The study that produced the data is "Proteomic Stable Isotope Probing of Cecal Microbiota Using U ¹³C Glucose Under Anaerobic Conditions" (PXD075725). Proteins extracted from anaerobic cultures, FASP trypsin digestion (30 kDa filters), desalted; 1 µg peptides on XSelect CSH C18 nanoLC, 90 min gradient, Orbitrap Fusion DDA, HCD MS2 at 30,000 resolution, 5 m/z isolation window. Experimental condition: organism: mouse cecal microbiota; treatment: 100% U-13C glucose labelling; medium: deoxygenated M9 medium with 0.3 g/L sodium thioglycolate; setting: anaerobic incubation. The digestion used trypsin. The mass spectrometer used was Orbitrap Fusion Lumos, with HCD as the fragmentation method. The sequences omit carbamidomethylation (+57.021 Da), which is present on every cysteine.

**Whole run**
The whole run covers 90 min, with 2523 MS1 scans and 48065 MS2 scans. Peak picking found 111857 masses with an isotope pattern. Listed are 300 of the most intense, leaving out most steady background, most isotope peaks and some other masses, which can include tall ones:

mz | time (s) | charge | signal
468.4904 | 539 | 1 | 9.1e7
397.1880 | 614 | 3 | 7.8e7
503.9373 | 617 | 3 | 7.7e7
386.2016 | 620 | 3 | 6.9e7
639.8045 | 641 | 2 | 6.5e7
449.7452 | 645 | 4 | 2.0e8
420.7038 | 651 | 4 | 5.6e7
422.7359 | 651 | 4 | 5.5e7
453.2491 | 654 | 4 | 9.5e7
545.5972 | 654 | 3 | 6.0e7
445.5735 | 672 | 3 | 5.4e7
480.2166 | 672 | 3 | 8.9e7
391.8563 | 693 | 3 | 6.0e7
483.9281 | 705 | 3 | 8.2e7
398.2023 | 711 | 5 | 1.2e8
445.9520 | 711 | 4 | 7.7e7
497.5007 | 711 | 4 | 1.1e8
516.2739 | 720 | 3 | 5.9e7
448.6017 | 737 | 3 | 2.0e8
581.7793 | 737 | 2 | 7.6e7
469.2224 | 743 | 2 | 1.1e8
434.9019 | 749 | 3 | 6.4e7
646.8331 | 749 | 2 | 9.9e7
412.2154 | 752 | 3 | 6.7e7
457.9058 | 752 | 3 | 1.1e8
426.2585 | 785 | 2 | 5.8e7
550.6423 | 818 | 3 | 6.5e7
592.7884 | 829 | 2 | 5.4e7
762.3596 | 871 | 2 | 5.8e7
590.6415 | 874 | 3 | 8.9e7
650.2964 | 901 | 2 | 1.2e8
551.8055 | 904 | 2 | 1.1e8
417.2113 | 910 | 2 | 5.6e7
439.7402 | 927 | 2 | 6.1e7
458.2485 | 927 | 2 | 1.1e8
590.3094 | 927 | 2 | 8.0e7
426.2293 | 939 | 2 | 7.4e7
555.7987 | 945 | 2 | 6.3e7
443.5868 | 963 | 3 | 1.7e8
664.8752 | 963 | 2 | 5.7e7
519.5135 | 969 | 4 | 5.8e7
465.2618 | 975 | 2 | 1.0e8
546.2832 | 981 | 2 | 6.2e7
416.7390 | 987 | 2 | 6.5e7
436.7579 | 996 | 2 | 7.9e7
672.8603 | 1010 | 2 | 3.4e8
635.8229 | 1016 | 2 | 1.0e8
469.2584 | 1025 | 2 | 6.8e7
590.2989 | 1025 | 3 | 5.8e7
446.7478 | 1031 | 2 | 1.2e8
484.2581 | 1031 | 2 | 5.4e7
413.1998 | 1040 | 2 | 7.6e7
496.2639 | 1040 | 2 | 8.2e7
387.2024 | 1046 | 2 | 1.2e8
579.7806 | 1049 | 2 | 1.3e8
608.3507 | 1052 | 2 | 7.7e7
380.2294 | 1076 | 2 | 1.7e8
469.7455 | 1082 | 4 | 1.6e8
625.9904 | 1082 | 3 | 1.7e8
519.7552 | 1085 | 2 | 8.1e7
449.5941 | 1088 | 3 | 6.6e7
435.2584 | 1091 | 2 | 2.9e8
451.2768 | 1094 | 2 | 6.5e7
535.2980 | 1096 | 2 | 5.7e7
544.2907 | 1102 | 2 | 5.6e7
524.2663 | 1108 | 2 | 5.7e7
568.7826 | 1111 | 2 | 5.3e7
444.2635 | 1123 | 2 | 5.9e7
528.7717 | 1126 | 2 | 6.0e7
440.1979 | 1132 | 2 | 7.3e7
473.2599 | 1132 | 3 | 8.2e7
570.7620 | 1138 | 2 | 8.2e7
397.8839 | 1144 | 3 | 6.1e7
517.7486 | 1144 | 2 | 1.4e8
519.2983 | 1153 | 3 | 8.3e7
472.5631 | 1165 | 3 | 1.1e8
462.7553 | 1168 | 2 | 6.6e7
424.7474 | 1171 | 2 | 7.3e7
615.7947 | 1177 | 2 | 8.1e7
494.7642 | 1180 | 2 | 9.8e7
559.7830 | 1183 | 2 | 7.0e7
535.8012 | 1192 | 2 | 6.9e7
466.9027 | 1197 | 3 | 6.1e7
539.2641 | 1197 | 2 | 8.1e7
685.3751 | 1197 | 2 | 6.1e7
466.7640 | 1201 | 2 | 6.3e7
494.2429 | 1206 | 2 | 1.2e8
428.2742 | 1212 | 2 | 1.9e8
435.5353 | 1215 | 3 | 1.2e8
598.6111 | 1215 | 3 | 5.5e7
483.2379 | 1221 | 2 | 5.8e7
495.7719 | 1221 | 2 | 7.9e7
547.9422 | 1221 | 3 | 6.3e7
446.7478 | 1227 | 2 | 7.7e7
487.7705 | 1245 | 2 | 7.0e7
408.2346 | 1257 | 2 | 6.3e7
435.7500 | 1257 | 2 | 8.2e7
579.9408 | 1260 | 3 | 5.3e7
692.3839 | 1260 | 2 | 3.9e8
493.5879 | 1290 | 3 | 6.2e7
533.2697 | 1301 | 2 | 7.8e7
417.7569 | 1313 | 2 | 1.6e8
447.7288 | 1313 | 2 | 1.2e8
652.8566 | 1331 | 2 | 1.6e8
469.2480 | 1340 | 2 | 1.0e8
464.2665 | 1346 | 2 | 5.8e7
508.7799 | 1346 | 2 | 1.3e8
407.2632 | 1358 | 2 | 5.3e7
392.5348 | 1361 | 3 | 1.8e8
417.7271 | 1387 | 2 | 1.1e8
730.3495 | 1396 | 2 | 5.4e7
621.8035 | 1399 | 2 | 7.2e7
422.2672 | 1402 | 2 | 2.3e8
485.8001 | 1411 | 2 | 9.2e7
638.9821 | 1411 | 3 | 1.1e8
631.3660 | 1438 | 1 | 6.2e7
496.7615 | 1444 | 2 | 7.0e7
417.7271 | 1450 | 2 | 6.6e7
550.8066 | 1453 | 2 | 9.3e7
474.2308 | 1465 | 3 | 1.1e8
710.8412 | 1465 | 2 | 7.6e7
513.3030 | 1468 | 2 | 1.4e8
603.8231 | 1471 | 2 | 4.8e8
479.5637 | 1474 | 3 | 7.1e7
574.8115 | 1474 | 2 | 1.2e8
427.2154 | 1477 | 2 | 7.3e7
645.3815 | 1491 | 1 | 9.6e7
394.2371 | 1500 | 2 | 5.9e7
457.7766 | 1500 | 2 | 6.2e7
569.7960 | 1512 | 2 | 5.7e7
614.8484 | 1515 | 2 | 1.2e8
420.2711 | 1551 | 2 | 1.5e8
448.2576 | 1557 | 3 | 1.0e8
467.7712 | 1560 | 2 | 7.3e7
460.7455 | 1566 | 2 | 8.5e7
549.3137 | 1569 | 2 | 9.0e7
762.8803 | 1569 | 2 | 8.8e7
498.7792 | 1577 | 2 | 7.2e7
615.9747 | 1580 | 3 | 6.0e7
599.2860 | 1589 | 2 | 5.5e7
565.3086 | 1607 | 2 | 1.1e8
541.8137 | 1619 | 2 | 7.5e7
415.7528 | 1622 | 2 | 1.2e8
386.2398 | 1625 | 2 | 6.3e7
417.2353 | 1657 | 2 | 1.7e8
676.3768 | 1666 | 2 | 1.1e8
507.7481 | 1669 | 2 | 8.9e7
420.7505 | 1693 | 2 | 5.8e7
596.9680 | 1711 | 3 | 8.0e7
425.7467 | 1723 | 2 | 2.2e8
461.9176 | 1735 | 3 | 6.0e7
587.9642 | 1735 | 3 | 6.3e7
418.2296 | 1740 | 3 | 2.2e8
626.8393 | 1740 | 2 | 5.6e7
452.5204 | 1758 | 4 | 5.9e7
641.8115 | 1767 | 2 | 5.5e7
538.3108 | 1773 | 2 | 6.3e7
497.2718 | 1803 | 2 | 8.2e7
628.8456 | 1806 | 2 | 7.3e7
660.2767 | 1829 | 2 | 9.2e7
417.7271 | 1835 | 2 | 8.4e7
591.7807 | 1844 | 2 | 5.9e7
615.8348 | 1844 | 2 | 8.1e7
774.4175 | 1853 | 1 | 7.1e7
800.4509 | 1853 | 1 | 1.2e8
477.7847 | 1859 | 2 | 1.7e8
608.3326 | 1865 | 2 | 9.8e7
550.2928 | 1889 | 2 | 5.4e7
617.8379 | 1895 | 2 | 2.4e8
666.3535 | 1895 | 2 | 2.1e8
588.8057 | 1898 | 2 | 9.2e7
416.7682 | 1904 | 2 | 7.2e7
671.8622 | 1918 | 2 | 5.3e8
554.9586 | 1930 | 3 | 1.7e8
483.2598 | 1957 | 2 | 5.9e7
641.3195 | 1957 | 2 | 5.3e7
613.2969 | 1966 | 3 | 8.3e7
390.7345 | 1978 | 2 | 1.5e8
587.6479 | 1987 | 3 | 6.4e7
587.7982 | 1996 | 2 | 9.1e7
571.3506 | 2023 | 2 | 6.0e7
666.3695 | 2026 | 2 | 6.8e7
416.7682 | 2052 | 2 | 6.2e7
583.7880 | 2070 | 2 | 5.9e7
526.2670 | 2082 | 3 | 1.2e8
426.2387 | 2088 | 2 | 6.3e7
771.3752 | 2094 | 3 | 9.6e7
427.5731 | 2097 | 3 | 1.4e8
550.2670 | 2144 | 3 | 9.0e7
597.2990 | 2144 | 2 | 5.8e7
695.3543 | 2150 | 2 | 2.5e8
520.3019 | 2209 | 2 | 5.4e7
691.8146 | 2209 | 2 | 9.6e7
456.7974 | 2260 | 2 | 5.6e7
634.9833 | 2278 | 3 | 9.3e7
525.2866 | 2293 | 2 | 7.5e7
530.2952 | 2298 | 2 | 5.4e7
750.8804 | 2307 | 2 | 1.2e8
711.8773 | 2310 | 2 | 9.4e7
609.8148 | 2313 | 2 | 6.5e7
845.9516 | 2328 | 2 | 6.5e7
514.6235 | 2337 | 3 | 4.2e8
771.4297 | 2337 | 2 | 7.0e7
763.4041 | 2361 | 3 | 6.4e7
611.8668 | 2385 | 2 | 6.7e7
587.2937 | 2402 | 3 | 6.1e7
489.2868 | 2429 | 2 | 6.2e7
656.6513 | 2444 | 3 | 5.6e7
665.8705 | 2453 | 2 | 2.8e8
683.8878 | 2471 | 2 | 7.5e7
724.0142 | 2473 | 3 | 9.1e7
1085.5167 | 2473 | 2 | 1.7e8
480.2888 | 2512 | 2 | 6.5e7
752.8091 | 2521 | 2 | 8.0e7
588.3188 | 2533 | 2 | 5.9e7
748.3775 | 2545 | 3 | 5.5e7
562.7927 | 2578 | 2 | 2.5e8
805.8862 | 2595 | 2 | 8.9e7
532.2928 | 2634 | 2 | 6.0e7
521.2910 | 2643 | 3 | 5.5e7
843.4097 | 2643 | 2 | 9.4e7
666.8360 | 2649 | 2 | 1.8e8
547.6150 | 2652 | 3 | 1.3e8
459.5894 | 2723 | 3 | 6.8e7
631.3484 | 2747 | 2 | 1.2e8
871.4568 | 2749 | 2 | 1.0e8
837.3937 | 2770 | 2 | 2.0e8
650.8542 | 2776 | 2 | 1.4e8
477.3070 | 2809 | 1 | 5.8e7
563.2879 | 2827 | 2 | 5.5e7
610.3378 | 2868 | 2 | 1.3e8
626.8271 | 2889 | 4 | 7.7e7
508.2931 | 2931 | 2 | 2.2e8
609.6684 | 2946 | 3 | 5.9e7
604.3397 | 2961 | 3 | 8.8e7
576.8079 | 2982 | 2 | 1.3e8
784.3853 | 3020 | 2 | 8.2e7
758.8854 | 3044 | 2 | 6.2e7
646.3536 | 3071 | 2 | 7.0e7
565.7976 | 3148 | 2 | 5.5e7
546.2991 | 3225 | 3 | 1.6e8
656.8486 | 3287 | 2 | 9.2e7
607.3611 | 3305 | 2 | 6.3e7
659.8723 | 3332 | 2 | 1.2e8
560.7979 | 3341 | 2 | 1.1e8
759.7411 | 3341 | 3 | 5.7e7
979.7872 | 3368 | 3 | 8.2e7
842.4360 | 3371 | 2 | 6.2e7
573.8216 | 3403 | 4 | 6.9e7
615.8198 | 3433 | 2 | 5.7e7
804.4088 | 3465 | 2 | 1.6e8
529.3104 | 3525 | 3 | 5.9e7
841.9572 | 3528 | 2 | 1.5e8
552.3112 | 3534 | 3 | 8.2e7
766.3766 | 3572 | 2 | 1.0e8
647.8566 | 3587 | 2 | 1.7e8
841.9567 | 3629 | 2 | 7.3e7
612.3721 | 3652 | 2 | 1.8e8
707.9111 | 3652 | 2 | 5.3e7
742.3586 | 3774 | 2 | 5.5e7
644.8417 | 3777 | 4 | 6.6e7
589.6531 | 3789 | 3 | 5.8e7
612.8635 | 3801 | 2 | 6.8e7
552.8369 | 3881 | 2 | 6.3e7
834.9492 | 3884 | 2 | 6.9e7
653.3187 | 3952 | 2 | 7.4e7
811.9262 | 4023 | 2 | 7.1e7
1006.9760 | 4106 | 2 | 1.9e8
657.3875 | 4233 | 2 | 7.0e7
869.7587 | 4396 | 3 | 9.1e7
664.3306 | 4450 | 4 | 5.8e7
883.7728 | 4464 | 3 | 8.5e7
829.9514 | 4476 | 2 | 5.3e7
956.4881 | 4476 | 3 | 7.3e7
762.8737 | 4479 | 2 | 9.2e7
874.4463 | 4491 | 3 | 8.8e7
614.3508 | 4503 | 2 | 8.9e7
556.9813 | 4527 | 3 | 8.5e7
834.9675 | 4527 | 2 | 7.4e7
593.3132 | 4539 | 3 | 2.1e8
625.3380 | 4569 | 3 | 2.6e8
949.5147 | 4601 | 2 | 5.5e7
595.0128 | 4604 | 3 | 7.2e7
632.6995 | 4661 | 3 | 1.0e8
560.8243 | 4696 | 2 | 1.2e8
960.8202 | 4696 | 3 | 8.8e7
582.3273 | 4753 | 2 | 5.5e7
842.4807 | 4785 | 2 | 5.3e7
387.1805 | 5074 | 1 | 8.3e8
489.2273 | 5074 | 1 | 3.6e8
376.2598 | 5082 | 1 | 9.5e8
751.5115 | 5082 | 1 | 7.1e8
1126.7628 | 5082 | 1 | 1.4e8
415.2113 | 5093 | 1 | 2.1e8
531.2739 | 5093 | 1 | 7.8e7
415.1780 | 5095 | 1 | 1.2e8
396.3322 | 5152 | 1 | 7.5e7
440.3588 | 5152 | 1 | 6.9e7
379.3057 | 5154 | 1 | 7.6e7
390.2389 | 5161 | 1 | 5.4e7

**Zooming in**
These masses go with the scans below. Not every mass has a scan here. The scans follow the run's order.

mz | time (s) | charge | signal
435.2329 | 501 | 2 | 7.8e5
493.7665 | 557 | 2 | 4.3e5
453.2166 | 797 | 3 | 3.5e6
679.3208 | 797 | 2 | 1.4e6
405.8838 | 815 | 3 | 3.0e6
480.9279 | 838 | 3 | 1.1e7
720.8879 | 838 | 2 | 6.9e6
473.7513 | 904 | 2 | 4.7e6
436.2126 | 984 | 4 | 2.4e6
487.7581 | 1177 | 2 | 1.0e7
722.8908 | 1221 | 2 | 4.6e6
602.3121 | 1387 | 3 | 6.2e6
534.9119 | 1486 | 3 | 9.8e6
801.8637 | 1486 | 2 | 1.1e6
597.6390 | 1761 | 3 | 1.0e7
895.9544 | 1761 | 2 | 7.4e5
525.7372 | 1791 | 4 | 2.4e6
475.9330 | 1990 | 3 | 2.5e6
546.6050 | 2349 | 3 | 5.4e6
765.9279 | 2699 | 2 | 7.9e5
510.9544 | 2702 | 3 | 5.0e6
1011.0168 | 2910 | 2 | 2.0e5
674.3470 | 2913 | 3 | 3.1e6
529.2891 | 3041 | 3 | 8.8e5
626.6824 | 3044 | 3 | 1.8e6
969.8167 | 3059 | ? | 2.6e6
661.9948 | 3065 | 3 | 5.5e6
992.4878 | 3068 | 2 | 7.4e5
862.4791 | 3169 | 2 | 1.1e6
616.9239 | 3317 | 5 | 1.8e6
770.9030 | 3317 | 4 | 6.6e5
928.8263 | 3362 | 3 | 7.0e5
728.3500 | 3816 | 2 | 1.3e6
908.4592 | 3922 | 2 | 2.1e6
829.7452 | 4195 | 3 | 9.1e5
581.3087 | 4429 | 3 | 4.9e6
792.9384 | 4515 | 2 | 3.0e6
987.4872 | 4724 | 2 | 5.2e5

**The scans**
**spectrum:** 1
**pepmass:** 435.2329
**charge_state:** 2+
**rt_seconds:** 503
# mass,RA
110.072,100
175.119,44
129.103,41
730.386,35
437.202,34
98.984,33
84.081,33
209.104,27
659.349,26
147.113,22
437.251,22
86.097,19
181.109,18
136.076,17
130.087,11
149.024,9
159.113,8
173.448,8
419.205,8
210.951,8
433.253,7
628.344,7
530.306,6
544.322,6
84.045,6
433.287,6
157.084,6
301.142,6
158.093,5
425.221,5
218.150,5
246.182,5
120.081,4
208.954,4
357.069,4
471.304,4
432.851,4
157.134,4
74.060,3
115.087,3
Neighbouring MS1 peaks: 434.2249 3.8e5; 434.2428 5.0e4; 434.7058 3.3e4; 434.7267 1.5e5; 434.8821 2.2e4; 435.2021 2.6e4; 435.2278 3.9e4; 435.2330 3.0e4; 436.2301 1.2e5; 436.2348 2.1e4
Matches:
- SVNHVASR (40%)
Matched peaks: 110.072: Imm-H, 158.093: y(1)-NH3, 159.113: a(2), 175.119: y(1)

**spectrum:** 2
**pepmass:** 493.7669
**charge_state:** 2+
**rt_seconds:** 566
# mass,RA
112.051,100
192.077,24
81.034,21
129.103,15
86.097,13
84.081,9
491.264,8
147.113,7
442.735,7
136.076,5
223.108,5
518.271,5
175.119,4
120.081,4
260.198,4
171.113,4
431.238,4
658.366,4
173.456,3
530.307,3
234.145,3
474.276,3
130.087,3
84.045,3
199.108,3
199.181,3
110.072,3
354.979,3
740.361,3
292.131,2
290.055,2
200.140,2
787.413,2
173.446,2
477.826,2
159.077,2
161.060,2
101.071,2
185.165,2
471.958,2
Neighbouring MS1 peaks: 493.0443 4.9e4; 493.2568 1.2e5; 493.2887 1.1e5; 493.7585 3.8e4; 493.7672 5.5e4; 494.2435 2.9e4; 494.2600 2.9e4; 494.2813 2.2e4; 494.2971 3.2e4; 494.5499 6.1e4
Matches: none found

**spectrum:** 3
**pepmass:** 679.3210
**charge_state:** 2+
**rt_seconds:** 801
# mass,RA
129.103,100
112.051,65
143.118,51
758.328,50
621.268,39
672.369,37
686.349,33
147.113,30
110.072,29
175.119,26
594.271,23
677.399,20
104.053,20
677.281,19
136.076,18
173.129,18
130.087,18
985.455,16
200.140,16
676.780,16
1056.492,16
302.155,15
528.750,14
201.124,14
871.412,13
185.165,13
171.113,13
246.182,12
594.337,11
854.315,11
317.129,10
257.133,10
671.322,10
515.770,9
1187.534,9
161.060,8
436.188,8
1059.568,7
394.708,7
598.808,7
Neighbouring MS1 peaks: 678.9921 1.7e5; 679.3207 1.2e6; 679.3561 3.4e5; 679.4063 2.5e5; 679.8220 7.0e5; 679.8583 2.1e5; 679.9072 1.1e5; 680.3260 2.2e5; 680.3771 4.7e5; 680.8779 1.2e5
Matches:
- GIMANIHGQCEK (99%)
Matched peaks: 104.053: Imm-M, 110.072: Imm-H, 129.103: y(1)-H2O, 130.087: y(1)-NH3, 143.118: a(2), 147.113: y(1), 171.113: b(2), 302.155: b(3), 317.129: int. MAN, 436.188: y(3), 528.750: y(9)^2, 594.271: y(10)^2, 621.268: y(5), 758.328: y(6), 871.412: y(7), 985.455: y(8), 1056.492: y(9), 1187.534: y(10)

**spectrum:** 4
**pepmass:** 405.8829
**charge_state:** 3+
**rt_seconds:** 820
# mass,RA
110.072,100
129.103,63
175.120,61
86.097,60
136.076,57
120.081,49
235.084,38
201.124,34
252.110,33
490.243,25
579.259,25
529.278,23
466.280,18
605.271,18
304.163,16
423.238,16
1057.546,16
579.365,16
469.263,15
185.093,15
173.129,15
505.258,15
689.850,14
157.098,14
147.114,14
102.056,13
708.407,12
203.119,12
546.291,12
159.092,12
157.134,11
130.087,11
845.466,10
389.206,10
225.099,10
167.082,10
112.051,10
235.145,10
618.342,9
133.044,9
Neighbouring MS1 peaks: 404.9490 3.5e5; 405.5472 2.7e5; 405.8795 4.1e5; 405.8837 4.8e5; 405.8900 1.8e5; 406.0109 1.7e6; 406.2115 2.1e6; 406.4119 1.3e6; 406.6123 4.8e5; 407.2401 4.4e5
Matches: no peptide assigned
Several fragments fit a peptide of similar m/z: VNHPSLPSHPDHELYKR (5+, m/z 406.01): 175.120: y(1), 466.280: y(3), 579.365: y(4), 708.407: y(5), 845.466: y(6), 1057.546: y(8)

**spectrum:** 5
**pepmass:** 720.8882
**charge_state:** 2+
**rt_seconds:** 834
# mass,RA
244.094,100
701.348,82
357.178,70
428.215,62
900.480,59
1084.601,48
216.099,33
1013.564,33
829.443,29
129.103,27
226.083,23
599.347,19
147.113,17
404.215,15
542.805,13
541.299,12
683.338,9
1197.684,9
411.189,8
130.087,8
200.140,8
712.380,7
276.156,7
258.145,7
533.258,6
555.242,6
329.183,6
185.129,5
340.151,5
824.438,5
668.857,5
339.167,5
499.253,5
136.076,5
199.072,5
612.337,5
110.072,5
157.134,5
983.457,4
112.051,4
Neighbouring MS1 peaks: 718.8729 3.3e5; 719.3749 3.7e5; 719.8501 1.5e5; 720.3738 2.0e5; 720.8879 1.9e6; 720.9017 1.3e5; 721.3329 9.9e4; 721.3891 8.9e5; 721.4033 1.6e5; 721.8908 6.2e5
Matches:
- NEIAIAKPAEGAEK (99%)
Matched peaks: 129.103: y(1)-H2O, 130.087: y(1)-NH3, 147.113: y(1), 157.134: int. IA-CO, 185.129: int. IA, 200.140: int. AK, 216.099: a(2), 226.083: b(2)-H2O, 244.094: b(2), 258.145: y(2)-H2O, 276.156: y(2), 329.183: a(3), 339.167: b(3)-H2O, 340.151: b(3)-NH3, 357.178: b(3), 404.215: y(4), 411.189: b(4)-NH3, 428.215: b(4), 533.258: y(5), 541.299: b(5), 542.805: y(11)^2, 555.242: int. PAEGAE, 599.347: y(12)^2, 612.337: b(6), 683.338: y(7)-H2O, 701.348: y(7), 712.380: precursor-NH3^2, 829.443: y(8), 900.480: y(9), 1013.564: y(10), 1084.601: y(11), 1197.684: y(12)

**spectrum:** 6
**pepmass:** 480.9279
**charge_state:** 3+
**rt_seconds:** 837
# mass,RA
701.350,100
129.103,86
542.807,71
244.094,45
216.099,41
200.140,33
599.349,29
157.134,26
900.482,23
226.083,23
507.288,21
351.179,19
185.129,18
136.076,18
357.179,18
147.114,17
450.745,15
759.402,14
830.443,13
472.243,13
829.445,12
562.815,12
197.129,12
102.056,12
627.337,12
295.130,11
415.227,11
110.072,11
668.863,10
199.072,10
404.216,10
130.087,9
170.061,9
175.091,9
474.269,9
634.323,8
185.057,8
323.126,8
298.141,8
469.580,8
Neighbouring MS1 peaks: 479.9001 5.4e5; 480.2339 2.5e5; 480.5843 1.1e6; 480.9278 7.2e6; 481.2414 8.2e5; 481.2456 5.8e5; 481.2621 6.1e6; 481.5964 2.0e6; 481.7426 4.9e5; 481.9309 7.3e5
Same neutral mass as scan 5, at another charge and at about the same time. Shared peaks include that scan's b(3), y(1), y(4), y(7), y(8), y(9), y(11)^2 and y(12)^2.
Matches:
- NEIAIAKPAEGAEK (99%)
Matched peaks: 102.056: Imm-E, 129.103: y(1)-H2O, 130.087: y(1)-NH3, 147.114: y(1), 157.134: int. IA-CO, 185.129: int. IA, 200.140: int. AK, 216.099: a(2), 226.083: b(2)-H2O, 244.094: b(2), 298.141: int. PAE, 351.179: y(7)^2, 357.179: b(3), 404.216: y(4), 415.227: y(8)^2, 450.745: y(9)^2, 507.288: y(10)^2, 542.807: y(11)^2, 599.349: y(12)^2, 701.350: y(7), 829.445: y(8), 830.443: y(8) isotope, 900.482: y(9)

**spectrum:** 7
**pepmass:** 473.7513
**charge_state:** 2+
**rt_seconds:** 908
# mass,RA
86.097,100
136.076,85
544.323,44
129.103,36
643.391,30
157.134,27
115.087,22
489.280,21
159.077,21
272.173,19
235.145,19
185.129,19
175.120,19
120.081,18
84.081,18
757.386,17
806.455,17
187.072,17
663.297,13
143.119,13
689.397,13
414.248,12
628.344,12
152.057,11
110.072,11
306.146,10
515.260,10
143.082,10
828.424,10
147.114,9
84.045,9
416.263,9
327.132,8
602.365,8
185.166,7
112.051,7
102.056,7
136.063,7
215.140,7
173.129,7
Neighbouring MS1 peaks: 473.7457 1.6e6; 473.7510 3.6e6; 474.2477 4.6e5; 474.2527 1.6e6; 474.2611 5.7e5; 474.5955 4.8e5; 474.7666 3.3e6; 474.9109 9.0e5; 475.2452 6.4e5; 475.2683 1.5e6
Matches:
- DAASISVAGR (99%)
Matched peaks: 86.097: Imm-L/I, 159.077: a(2), 175.120: y(1), 187.072: b(2), 327.132: b(4)-H2O, 489.280: y(5), 602.365: y(6), 689.397: y(7)

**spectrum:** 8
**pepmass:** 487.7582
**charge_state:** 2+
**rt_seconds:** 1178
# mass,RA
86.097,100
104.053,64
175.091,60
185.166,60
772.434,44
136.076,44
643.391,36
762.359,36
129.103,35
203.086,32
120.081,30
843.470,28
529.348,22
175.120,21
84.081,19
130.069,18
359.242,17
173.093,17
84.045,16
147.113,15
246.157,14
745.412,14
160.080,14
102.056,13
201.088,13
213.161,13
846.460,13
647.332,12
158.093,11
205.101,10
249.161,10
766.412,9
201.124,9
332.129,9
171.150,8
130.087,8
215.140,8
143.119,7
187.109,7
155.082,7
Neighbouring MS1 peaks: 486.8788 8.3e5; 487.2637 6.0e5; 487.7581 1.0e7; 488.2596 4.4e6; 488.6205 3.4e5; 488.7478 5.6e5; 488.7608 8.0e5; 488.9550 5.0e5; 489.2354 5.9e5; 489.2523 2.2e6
Matches:
- MAENGLLAR (99%)
Matched peaks: 84.045: Imm-E-H2O, 86.097: Imm-L/I, 102.056: Imm-E, 104.053: Imm-M, 158.093: y(1)-NH3, 173.093: int. AE-CO, 175.091: a(2), 175.120: y(1), 201.088: int. AE, 203.086: b(2), 246.157: y(2), 332.129: b(3), 359.242: y(3), 529.348: y(5), 643.391: y(6), 772.434: y(7), 843.470: y(8)

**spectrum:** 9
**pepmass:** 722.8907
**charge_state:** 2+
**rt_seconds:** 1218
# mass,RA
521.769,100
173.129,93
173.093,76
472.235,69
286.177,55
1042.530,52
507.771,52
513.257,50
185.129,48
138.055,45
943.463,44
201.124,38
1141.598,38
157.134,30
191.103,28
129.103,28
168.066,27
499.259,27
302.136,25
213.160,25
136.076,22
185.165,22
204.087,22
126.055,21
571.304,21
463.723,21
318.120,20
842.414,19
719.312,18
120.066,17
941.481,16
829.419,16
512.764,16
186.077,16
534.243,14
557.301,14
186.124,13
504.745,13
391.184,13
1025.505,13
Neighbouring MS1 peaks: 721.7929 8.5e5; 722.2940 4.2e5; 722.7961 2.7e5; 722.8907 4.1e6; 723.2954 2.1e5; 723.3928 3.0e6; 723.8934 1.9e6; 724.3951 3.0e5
Matches:
- SLGSNNKQNVVLAT (98%)
Matched peaks: 120.066: y(1), 157.134: int. LA-CO, 173.093: y(2)-H2O, 173.129: a(2), 185.129: int. LA, 185.165: int. VL-CO, 191.103: y(2), 201.124: b(2), 213.160: int. VL, 286.177: y(3)-H2O, 463.723: b(9)-NH3^2, 472.235: b(9)^2, 512.764: b(10)-H2O^2, 513.257: b(10)-NH3^2, 521.769: b(10)^2, 571.304: b(11)^2, 829.419: b(8), 943.463: b(9), 1025.505: b(10)-NH3, 1042.530: b(10), 1141.598: b(11)

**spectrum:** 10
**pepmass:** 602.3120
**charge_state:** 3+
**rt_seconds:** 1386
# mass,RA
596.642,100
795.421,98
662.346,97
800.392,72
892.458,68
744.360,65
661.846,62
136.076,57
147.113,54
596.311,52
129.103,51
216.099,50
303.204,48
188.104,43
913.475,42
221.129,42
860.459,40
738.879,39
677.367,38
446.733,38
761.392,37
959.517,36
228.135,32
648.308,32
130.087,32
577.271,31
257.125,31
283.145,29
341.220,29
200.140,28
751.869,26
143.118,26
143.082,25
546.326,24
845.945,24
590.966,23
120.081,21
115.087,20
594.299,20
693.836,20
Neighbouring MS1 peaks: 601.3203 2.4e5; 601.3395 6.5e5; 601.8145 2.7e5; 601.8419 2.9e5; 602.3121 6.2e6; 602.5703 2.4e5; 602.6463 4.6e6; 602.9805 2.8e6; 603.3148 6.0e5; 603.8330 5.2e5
Matches:
- NTIDREAISQMKDGVK (99%)
Matched peaks: 129.103: y(1)-H2O, 130.087: y(1)-NH3, 147.113: y(1), 188.104: a(2), 216.099: b(2), 303.204: y(3), 446.733: y(8)^2, 546.326: y(5), 596.311: precursor-H2O^3, 596.642: precursor-NH3^3, 677.367: y(6), 738.879: y(13)^2, 751.869: b(13)^2, 795.421: y(14)^2, 800.392: b(7), 845.945: y(15)^2, 892.458: y(8), 913.475: b(8)

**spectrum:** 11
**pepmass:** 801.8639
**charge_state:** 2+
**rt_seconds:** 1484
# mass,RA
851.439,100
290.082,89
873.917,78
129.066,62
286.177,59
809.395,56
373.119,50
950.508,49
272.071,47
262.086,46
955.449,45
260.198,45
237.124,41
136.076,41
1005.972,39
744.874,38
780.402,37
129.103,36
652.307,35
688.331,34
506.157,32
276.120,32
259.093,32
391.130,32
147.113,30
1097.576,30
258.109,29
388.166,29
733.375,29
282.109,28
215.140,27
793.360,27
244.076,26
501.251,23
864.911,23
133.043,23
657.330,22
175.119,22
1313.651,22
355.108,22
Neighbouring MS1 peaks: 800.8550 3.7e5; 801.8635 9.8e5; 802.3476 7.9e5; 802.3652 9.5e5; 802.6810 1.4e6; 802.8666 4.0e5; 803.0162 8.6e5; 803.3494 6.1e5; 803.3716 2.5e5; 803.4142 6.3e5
Matches:
- CETDFVAKNESFR (99%)
Matched peaks: 133.043: a(1), 175.119: y(1), 262.086: a(2), 272.071: b(2)-H2O, 290.082: b(2), 373.119: b(3)-H2O, 391.130: b(3), 506.157: b(4), 652.307: y(5), 657.330: y(11)^2, 780.402: y(6), 793.360: precursor-NH3^2, 851.439: y(7), 950.508: y(8), 1097.576: y(9), 1313.651: y(11)

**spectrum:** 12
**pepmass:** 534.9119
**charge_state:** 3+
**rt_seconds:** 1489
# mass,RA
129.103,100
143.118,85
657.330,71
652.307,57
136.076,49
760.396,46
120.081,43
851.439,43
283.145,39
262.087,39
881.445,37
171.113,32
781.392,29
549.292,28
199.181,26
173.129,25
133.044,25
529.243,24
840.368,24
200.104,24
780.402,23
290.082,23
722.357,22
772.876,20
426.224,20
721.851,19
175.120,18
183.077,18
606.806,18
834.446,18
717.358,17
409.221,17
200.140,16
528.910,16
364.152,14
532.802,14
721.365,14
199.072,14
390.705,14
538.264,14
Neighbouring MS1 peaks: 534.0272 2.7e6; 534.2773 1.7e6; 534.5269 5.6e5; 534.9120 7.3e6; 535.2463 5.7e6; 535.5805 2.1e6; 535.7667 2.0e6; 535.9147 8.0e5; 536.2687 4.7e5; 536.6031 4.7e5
The same neutral mass as scan 11, in a different charge state and at about the same time. Shared peaks include that scan's b(2), y(1), y(5), y(6), y(7) and y(11)^2.
Matches:
- CETDFVAKNESFR (99%)
Matched peaks: 120.081: Imm-F, 133.044: a(1), 143.118: int. VA-CO, 171.113: int. VA, 175.120: y(1), 200.140: int. AK, 262.087: a(2), 290.082: b(2), 364.152: int. TDF, 390.705: y(6)^2, 409.221: y(3), 426.224: y(7)^2, 528.910: precursor-H2O^3, 529.243: precursor-NH3^3, 538.264: y(4), 549.292: y(9)^2, 606.806: y(10)^2, 652.307: y(5), 657.330: y(11)^2, 721.851: y(12)^2, 722.357: y(12)^2 isotope, 780.402: y(6), 851.439: y(7)

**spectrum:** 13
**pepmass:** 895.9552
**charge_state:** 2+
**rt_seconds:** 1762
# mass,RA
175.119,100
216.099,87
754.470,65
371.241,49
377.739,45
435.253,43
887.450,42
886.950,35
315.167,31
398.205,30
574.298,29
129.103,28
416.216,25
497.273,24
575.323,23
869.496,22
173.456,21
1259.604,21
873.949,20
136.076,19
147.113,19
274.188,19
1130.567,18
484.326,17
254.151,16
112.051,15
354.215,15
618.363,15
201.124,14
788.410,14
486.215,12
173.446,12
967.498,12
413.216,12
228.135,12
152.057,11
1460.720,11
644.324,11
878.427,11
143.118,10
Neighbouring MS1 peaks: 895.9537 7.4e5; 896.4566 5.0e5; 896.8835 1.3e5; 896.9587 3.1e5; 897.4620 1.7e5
Matches:
- SQVTVEYDDNRIPVR (99%)
Matched peaks: 136.076: Imm-Y, 175.119: y(1), 201.124: int. VT, 216.099: b(2), 228.135: int. QV, 274.188: y(2), 315.167: b(3), 354.215: y(3)-NH3, 371.241: y(3), 398.205: b(4)-H2O, 416.216: b(4), 435.253: y(7)^2, 484.326: y(4), 497.273: b(5)-H2O, 574.298: y(9)^2, 644.324: b(6), 754.470: y(6), 788.410: y(13)^2, 869.496: y(7), 886.950: precursor-H2O^2, 887.450: precursor-NH3^2, 967.498: y(8)-NH3, 1130.567: y(9)-NH3, 1259.604: y(10)-NH3

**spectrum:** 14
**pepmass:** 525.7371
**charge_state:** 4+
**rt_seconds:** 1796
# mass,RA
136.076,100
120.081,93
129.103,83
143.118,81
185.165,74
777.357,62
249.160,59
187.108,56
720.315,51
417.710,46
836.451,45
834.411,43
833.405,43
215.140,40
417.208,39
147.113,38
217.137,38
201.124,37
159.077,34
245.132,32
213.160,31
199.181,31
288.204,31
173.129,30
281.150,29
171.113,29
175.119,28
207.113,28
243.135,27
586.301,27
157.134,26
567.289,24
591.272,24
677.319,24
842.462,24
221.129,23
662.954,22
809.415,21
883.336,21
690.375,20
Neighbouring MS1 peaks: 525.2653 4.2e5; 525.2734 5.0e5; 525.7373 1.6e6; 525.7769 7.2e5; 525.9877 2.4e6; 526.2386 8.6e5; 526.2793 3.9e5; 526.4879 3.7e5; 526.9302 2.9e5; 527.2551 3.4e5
Matches:
- LGICGEHGGDPTSVEFCHK (90%)
Matched peaks: 120.081: Imm-F, 129.103: y(1)-H2O, 143.118: a(2), 147.113: y(1), 171.113: b(2), 591.272: y(4), 662.954: y(18)^3, 720.315: y(5)

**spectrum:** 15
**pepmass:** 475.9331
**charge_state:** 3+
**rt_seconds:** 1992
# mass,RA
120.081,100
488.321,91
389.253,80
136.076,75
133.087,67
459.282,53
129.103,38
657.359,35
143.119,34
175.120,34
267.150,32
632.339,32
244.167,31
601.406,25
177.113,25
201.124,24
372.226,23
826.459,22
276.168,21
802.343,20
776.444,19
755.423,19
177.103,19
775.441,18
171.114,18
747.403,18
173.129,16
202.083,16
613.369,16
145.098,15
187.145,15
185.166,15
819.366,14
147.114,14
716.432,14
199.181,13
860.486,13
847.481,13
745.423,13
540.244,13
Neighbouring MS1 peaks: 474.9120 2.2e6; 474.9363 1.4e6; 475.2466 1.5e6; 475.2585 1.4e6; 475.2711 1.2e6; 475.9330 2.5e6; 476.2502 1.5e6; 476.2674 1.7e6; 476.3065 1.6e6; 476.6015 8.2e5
Matches:
- ATISNLAFVHPGAK (90%)
Matched peaks: 120.081: Imm-F, 129.103: y(1)-H2O, 145.098: a(2), 147.114: y(1), 201.124: y(2)-NH3, 372.226: y(4), 755.423: y(7), 826.459: y(8)

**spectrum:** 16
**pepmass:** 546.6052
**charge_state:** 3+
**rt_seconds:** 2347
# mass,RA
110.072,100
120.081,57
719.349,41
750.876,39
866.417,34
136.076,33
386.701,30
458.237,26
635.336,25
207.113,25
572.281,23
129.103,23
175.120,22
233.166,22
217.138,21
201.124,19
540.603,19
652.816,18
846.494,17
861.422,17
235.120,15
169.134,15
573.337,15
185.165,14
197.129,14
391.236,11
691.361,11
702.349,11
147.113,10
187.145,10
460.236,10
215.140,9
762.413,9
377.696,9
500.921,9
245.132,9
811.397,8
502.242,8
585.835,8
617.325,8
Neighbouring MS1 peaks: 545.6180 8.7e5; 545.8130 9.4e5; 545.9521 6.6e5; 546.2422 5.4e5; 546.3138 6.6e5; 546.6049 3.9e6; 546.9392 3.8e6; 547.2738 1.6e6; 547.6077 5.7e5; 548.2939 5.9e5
Matches:
- HPVIGMHFFNPADR (99%)
Matched peaks: 110.072: Imm-H, 120.081: Imm-F, 169.134: int. PV-CO, 175.120: y(1), 197.129: int. PV, 235.120: b(2), 377.696: b(7)-H2O^2, 386.701: b(7)^2, 458.237: y(4), 460.236: b(8)^2, 500.921: y(13)^3, 502.242: y(8)^2, 540.603: precursor-H2O^3, 572.281: y(5), 617.325: b(6)-H2O, 635.336: b(6), 652.816: y(11)^2, 702.349: y(12)^2, 719.349: y(6), 750.876: y(13)^2, 866.417: y(7)

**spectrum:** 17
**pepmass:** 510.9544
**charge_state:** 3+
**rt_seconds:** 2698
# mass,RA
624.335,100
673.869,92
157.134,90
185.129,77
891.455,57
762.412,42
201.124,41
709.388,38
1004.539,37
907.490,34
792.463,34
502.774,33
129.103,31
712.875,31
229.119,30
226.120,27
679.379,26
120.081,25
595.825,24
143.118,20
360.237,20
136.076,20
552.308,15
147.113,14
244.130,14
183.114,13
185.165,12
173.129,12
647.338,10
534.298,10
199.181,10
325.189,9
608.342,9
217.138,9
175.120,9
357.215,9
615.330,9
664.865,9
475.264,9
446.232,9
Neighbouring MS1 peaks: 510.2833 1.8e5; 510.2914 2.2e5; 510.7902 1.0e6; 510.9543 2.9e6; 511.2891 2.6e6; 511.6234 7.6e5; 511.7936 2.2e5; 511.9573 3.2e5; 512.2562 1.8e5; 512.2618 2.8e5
Matches:
- LAVGSVIESSLDKGR (99%)
Matched peaks: 157.134: a(2), 173.129: int. SL-CO, 175.120: y(1), 183.114: int. SL-H2O, 185.129: b(2), 201.124: int. SL, 229.119: int. LD, 244.130: int. DK, 357.215: int. LDK, 360.237: y(3), 446.232: y(8)^2, 475.264: y(4), 502.774: y(9)^2, 552.308: y(10)^2, 595.825: y(11)^2, 615.330: y(12)-H2O^2, 624.335: y(12)^2, 664.865: y(13)-H2O^2, 673.869: y(13)^2, 709.388: y(14)^2, 762.412: y(7), 891.455: y(8), 1004.539: y(9)

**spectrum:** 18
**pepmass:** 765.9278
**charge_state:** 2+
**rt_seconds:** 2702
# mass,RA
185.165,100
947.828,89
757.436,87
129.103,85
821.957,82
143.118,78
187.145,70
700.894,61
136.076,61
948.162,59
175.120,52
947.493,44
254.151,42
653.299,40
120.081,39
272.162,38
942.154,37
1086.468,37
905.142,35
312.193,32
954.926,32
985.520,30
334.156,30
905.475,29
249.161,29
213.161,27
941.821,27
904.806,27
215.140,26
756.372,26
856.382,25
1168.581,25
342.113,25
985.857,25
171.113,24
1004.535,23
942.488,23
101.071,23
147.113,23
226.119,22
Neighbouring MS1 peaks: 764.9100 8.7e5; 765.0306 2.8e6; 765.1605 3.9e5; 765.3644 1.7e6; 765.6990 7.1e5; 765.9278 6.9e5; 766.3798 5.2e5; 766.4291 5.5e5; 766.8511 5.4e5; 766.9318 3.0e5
Matches:
- LAVGSVIESSLDKGR (60%)
Matched peaks: 175.120: y(1), 1004.535: y(9)

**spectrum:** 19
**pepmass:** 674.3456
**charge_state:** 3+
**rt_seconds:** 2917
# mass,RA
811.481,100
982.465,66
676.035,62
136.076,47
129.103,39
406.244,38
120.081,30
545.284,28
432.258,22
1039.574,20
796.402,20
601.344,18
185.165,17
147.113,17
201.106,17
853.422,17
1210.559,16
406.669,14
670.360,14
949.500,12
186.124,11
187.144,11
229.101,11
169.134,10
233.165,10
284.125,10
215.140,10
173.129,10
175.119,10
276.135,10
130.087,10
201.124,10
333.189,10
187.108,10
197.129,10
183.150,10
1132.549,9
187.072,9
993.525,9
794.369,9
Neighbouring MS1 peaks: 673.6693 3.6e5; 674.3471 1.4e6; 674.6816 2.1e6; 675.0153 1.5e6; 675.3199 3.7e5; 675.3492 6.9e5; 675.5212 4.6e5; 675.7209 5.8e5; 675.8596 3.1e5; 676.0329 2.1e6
Matches:
- VRVDYYGEPMPINQIAR (90%)
Matched peaks: 120.081: b(2)-NH3^2, 136.076: Imm-Y, 175.119: y(1), 187.072: int. GE, 201.106: int. PM-CO, 229.101: int. PM, 284.125: int. GEP, 406.244: y(7)^2, 601.344: y(5), 796.402: b(6), 811.481: y(7), 853.422: b(7), 982.465: b(8), 1039.574: y(9), 1210.559: b(10)

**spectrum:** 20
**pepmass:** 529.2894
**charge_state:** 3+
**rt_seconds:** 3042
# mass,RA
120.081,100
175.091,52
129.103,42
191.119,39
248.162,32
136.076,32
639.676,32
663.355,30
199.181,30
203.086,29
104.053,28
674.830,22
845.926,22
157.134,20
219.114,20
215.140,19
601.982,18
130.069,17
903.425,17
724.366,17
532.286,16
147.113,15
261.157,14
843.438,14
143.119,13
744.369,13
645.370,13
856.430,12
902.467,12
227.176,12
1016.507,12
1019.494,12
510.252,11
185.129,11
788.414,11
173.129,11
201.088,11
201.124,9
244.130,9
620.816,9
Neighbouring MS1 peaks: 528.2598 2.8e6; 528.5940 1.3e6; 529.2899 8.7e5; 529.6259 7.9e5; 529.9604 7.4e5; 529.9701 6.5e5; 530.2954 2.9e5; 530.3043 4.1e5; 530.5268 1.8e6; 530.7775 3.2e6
Matches: unassigned

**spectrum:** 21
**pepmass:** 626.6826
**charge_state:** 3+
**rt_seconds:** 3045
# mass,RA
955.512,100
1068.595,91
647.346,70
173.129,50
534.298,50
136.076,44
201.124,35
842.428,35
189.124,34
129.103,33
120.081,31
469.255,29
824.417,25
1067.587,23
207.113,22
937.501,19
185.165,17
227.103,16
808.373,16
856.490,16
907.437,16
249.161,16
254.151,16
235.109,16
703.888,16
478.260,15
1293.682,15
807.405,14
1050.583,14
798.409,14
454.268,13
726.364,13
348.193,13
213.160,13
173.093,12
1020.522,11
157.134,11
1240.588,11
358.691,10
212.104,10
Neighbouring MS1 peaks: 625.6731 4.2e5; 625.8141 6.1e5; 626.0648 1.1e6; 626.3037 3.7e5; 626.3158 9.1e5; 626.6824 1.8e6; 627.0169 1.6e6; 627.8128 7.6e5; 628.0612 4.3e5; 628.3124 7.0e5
Matches:
- SLLSAIPEPNPVVEKER (90%)
Matched peaks: 173.129: a(2), 201.124: b(2), 454.268: b(5)-H2O, 534.298: y(9)^2, 647.346: y(11)^2, 703.888: y(12)^2, 856.490: y(7), 1067.587: y(9), 1293.682: y(11)

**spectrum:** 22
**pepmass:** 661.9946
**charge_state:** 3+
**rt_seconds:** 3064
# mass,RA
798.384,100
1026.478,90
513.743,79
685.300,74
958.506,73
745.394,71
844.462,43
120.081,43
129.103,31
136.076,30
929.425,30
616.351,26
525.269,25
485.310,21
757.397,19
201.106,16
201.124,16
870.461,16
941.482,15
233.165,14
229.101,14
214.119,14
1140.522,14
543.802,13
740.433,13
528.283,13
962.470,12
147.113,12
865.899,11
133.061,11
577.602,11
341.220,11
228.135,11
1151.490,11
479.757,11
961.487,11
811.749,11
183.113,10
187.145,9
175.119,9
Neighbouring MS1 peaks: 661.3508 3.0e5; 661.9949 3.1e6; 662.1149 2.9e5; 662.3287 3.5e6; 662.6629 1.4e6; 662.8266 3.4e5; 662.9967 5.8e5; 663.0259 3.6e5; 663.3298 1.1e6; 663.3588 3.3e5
Matches:
- KATLAMEVNPMICGSSFK (99%)
Matched peaks: 120.081: Imm-F, 129.103: y(1)-H2O, 147.113: y(1), 183.113: b(2)-NH3, 201.106: int. PM-CO, 214.119: int. VN, 229.101: int. PM, 479.757: b(9)^2, 485.310: b(5), 513.743: y(9)^2, 525.269: y(5), 528.283: b(10)^2, 616.351: b(6), 685.300: y(6), 745.394: b(7), 798.384: y(7), 844.462: b(8), 929.425: y(8), 941.482: b(9)-NH3, 958.506: b(9), 1026.478: y(9), 1140.522: y(10)

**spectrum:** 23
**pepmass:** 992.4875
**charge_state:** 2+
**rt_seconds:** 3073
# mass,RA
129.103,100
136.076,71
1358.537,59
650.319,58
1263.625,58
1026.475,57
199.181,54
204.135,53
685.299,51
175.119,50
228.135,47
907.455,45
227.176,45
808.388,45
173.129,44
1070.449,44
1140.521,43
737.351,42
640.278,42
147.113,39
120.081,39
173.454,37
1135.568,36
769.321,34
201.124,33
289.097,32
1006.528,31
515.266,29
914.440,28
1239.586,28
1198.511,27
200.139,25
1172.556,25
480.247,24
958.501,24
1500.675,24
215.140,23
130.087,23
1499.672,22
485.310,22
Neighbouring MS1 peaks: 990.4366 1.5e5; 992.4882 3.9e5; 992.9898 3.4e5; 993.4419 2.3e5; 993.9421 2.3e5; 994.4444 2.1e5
The same neutral mass as scan 22, at another charge and at about the same time. Recurring here: scan 22's b(5), b(9), y(1), y(6), y(9) and y(10).
Matches:
- KATLAMEVNPMICGSSFK (90%)
Matched peaks: 120.081: Imm-F, 129.103: y(1)-H2O, 130.087: y(1)-NH3, 147.113: y(1), 200.139: b(2), 485.310: b(5), 685.299: y(6), 958.501: b(9), 1026.475: y(9), 1140.521: y(10), 1239.586: y(11), 1499.672: y(13), 1500.675: y(13) isotope

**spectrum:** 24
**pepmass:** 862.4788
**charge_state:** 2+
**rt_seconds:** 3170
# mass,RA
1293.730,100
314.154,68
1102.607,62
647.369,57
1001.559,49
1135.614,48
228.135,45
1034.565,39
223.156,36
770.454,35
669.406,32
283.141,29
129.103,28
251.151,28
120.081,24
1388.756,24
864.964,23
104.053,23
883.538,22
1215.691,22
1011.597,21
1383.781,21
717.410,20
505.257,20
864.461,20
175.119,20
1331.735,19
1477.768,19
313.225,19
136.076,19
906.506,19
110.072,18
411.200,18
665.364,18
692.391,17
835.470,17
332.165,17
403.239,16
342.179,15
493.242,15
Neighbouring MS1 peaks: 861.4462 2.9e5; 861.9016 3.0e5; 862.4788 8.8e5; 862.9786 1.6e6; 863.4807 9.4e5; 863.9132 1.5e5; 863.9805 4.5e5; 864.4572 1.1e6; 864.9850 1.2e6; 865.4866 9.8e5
Matches:
- LSMVPGQQITPNIVAR (90%)
Matched peaks: 104.053: Imm-M, 175.119: y(1), 283.141: int. PGQ, 314.154: b(3)-H2O, 332.165: b(3), 411.200: int. PGQQ, 647.369: y(12)^2, 669.406: y(6), 770.454: y(7), 883.538: y(8), 1011.597: y(9), 1293.730: y(12)
Likely also present: INNPALTGQVLVCVAR (2+, m/z 862.98): 228.135: b(2), 342.179: b(3), 505.257: y(4), 717.410: y(6), 1001.559: y(9), 1102.607: y(10), 1215.691: y(11), 1383.781: y(13)

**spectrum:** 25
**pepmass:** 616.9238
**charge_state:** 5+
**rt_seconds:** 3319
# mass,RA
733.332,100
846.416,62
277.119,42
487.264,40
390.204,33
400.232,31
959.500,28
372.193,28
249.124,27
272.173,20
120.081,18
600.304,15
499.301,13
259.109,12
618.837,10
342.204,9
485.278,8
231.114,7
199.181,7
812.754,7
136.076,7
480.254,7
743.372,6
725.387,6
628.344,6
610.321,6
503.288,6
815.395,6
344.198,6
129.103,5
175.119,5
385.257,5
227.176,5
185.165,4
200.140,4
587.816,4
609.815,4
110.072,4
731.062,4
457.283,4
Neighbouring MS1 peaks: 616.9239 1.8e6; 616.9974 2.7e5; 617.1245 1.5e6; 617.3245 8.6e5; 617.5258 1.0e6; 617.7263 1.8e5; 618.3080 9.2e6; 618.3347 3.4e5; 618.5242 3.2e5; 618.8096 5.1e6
Matches:
- QVHEVLKEIDVHGIAHITGGGFDENIPR (90%)
Matched peaks: 110.072: Imm-H, 120.081: Imm-F, 175.119: y(1), 200.140: a(2), 272.173: y(2), 372.193: y(6)^2, 385.257: y(3), 499.301: y(4), 587.816: b(10)-NH3^2, 628.344: y(5), 731.062: b(21)^3, 743.372: y(6)

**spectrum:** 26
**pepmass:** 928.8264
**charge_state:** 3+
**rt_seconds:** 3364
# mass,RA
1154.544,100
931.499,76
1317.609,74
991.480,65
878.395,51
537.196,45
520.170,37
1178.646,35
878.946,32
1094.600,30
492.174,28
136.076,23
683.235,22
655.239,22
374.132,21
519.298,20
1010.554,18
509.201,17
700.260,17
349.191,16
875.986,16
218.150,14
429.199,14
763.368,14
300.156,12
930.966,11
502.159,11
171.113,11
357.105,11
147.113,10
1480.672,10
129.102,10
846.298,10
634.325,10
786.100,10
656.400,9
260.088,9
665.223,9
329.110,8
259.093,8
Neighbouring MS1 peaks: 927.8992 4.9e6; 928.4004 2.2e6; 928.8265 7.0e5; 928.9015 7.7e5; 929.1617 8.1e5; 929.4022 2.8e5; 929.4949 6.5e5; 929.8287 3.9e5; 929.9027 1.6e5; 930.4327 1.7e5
Matches:
- VAEEPAPAPATPPEPTKEEVLLTEIR (60%)
Matched peaks: 171.113: b(2), 300.156: b(3), 429.199: b(4), 875.986: y(15)^2, 1010.554: y(18)^2, 1094.600: y(20)^2, 1178.646: y(22)^2

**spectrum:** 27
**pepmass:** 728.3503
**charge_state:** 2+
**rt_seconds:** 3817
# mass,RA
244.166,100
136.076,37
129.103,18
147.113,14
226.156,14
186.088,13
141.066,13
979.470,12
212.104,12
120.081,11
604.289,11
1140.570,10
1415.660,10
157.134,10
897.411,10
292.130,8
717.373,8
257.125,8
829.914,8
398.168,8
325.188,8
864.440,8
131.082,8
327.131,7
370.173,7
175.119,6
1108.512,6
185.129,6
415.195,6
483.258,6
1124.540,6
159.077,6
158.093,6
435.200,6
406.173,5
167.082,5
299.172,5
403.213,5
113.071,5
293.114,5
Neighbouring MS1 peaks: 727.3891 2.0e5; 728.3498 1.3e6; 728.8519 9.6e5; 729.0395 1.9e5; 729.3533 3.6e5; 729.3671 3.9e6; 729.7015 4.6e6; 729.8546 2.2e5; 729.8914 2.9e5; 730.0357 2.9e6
Matches:
- LAYEDFLSNPMR (99%)
Matched peaks: 120.081: Imm-F, 136.076: Imm-Y, 157.134: a(2), 158.093: y(1)-NH3, 175.119: y(1), 185.129: b(2), 403.213: y(3), 604.289: y(5), 717.373: y(6), 864.440: y(7), 979.470: y(8), 1108.512: y(9)

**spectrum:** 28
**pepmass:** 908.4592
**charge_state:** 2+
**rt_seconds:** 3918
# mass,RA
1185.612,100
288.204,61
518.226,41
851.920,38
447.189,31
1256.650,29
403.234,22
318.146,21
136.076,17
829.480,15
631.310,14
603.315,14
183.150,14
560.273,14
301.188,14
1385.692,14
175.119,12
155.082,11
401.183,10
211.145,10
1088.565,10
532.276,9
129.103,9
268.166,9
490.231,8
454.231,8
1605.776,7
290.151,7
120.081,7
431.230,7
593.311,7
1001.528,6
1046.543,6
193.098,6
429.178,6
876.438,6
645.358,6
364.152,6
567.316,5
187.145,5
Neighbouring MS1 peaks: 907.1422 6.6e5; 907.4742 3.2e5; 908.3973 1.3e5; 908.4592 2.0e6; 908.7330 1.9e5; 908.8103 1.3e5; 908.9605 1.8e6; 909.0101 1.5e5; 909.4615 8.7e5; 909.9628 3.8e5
Matches:
- IPGYEAPSGDALLEDIR (99%)
Matched peaks: 136.076: Imm-Y, 155.082: int. PG, 175.119: y(1), 183.150: a(2), 211.145: b(2), 268.166: b(3), 288.204: y(2), 318.146: int. PGY, 364.152: int. YEA, 403.234: y(3), 431.230: b(4), 447.189: int. PGYE, 518.226: int. PGYEA, 532.276: y(4), 560.273: b(5), 593.311: y(11)^2, 603.315: a(6), 631.310: b(6), 645.358: y(5), 829.480: y(7), 851.920: y(16)^2, 1001.528: y(9), 1088.565: y(10), 1185.612: y(11), 1256.650: y(12), 1385.692: y(13), 1605.776: y(15)

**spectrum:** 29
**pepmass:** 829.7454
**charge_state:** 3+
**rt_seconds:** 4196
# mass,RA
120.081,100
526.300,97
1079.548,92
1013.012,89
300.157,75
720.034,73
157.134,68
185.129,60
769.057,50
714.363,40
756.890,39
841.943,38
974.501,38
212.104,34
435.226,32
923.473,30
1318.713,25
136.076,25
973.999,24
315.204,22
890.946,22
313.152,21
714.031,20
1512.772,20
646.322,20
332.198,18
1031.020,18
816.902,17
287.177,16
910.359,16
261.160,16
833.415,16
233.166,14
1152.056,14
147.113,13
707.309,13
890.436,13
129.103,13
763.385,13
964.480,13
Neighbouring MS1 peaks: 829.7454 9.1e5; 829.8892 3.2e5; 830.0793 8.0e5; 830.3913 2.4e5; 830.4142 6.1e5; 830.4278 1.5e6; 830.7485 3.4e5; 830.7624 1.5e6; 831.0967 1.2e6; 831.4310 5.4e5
Matches:
- IADYPFTTMEPSLGIVNYRGDK (90%)
Matched peaks: 120.081: Imm-F, 129.103: y(1)-H2O, 136.076: Imm-Y, 147.113: y(1), 157.134: a(2), 185.129: b(2), 300.157: b(3), 707.309: int. PFTTME, 890.946: y(16)^2, 964.480: y(17)^2, 1013.012: y(18)^2, 1152.056: y(20)^2, 1318.713: y(12)

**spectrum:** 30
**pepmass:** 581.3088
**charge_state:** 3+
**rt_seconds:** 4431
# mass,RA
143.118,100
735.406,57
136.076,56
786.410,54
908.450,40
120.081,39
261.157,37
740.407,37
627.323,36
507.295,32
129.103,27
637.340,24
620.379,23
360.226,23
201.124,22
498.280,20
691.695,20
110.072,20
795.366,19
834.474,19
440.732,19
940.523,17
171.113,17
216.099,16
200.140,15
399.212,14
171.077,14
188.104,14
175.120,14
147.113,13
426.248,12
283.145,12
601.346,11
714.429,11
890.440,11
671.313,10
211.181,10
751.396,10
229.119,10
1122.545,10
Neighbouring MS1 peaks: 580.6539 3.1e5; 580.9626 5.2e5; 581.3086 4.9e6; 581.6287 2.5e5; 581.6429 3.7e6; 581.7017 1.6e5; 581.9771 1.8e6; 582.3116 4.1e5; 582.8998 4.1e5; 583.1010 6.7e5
Matches:
- GLGLDHDSLVDLFVNK (99%)
Matched peaks: 110.072: Imm-H, 120.081: Imm-F, 129.103: y(1)-H2O, 143.118: a(2), 147.113: y(1), 171.113: b(2), 200.140: a(3), 201.124: int. SL, 229.119: int. LD, 261.157: y(2), 360.226: y(3), 507.295: y(4), 620.379: y(5), 735.406: y(6), 786.410: y(14)^2, 795.366: b(8), 834.474: y(7), 890.440: b(9)-H2O, 908.450: b(9), 1122.545: b(11)

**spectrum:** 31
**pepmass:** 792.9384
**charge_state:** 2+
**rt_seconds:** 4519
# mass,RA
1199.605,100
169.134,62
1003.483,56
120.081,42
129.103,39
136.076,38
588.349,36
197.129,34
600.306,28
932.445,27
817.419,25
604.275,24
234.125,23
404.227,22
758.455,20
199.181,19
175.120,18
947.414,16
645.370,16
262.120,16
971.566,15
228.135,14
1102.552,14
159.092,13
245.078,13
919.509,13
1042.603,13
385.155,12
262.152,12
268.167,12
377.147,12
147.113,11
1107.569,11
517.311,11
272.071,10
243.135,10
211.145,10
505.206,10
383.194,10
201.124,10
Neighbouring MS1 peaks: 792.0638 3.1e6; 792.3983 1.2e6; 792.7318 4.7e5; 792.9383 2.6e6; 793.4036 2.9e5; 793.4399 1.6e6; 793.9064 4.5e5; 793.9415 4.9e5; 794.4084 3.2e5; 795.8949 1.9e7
Matches:
- INSDLANVLGNLVSR (99%)
Matched peaks: 175.120: y(1), 228.135: b(2), 262.152: y(2), 588.349: y(5), 645.370: y(6), 758.455: y(7), 971.566: y(9), 1042.603: y(10)
Likely also present: NFDAGVVDEIIPVADNDAIAASR (3+, m/z 791.40): 262.120: b(2), 377.147: b(3), 404.227: y(4), 505.206: b(5), 517.311: y(5), 604.275: b(6), 817.419: y(8), 932.445: y(9), 947.414: b(9), 1003.483: y(10), 1102.552: y(11), 1199.605: y(12)

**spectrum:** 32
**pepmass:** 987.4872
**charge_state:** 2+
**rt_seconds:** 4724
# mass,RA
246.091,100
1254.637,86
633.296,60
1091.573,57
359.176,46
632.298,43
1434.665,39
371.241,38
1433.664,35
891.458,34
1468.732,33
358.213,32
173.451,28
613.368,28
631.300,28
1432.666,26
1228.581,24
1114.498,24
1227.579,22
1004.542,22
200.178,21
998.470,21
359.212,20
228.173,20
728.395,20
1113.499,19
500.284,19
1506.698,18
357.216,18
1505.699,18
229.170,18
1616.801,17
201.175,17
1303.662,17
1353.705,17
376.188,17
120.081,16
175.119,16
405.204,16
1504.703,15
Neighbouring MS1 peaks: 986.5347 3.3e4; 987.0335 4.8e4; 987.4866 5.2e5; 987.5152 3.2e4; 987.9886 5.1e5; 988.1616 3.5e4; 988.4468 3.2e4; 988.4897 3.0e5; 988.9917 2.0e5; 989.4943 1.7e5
Matches:
- MNLFDVYSLYDIEPVR (99%)
Matched peaks: 120.081: Imm-F, 175.119: y(1), 246.091: b(2), 359.176: b(3), 371.241: y(3), 376.188: int. LFD, 500.284: y(4), 613.368: y(5), 728.395: y(6), 891.458: y(7), 1004.542: y(8), 1091.573: y(9), 1228.581: b(10)-H2O, 1254.637: y(10), 1353.705: y(11), 1468.732: y(12)

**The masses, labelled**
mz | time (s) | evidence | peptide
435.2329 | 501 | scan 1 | SVNHVASR (only a guess)
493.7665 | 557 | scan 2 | unknown
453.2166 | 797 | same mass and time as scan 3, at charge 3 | GIMANIHGQCEK
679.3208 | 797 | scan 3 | GIMANIHGQCEK
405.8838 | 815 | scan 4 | unknown
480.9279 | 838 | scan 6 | NEIAIAKPAEGAEK
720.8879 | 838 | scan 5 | NEIAIAKPAEGAEK
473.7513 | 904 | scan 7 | DAASISVAGR
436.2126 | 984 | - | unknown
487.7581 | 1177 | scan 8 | MAENGLLAR
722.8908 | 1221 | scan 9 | SLGSNNKQNVVLAT
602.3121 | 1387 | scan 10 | NTIDREAISQMKDGVK
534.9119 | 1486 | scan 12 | CETDFVAKNESFR
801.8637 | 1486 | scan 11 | CETDFVAKNESFR
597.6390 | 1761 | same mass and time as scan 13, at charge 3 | SQVTVEYDDNRIPVR
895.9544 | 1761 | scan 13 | SQVTVEYDDNRIPVR
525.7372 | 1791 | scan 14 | LGICGEHGGDPTSVEFCHK
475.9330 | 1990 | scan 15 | ATISNLAFVHPGAK
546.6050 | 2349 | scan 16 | HPVIGMHFFNPADR
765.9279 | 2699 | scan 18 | LAVGSVIESSLDKGR (uncertain)
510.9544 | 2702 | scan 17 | LAVGSVIESSLDKGR
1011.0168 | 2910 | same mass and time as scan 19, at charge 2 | VRVDYYGEPMPINQIAR
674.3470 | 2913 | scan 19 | VRVDYYGEPMPINQIAR
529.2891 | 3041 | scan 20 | unknown
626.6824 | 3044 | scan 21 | SLLSAIPEPNPVVEKER
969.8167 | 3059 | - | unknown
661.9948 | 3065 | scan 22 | KATLAMEVNPMICGSSFK
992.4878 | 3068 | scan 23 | KATLAMEVNPMICGSSFK
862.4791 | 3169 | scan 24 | LSMVPGQQITPNIVAR
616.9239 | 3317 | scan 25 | QVHEVLKEIDVHGIAHITGGGFDENIPR
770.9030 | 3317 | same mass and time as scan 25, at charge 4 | QVHEVLKEIDVHGIAHITGGGFDENIPR
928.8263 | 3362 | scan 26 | VAEEPAPAPATPPEPTKEEVLLTEIR (uncertain)
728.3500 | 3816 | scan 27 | LAYEDFLSNPMR
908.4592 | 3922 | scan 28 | IPGYEAPSGDALLEDIR
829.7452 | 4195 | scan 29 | IADYPFTTMEPSLGIVNYRGDK
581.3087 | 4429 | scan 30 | GLGLDHDSLVDLFVNK
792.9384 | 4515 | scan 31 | INSDLANVLGNLVSR
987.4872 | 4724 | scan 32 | MNLFDVYSLYDIEPVR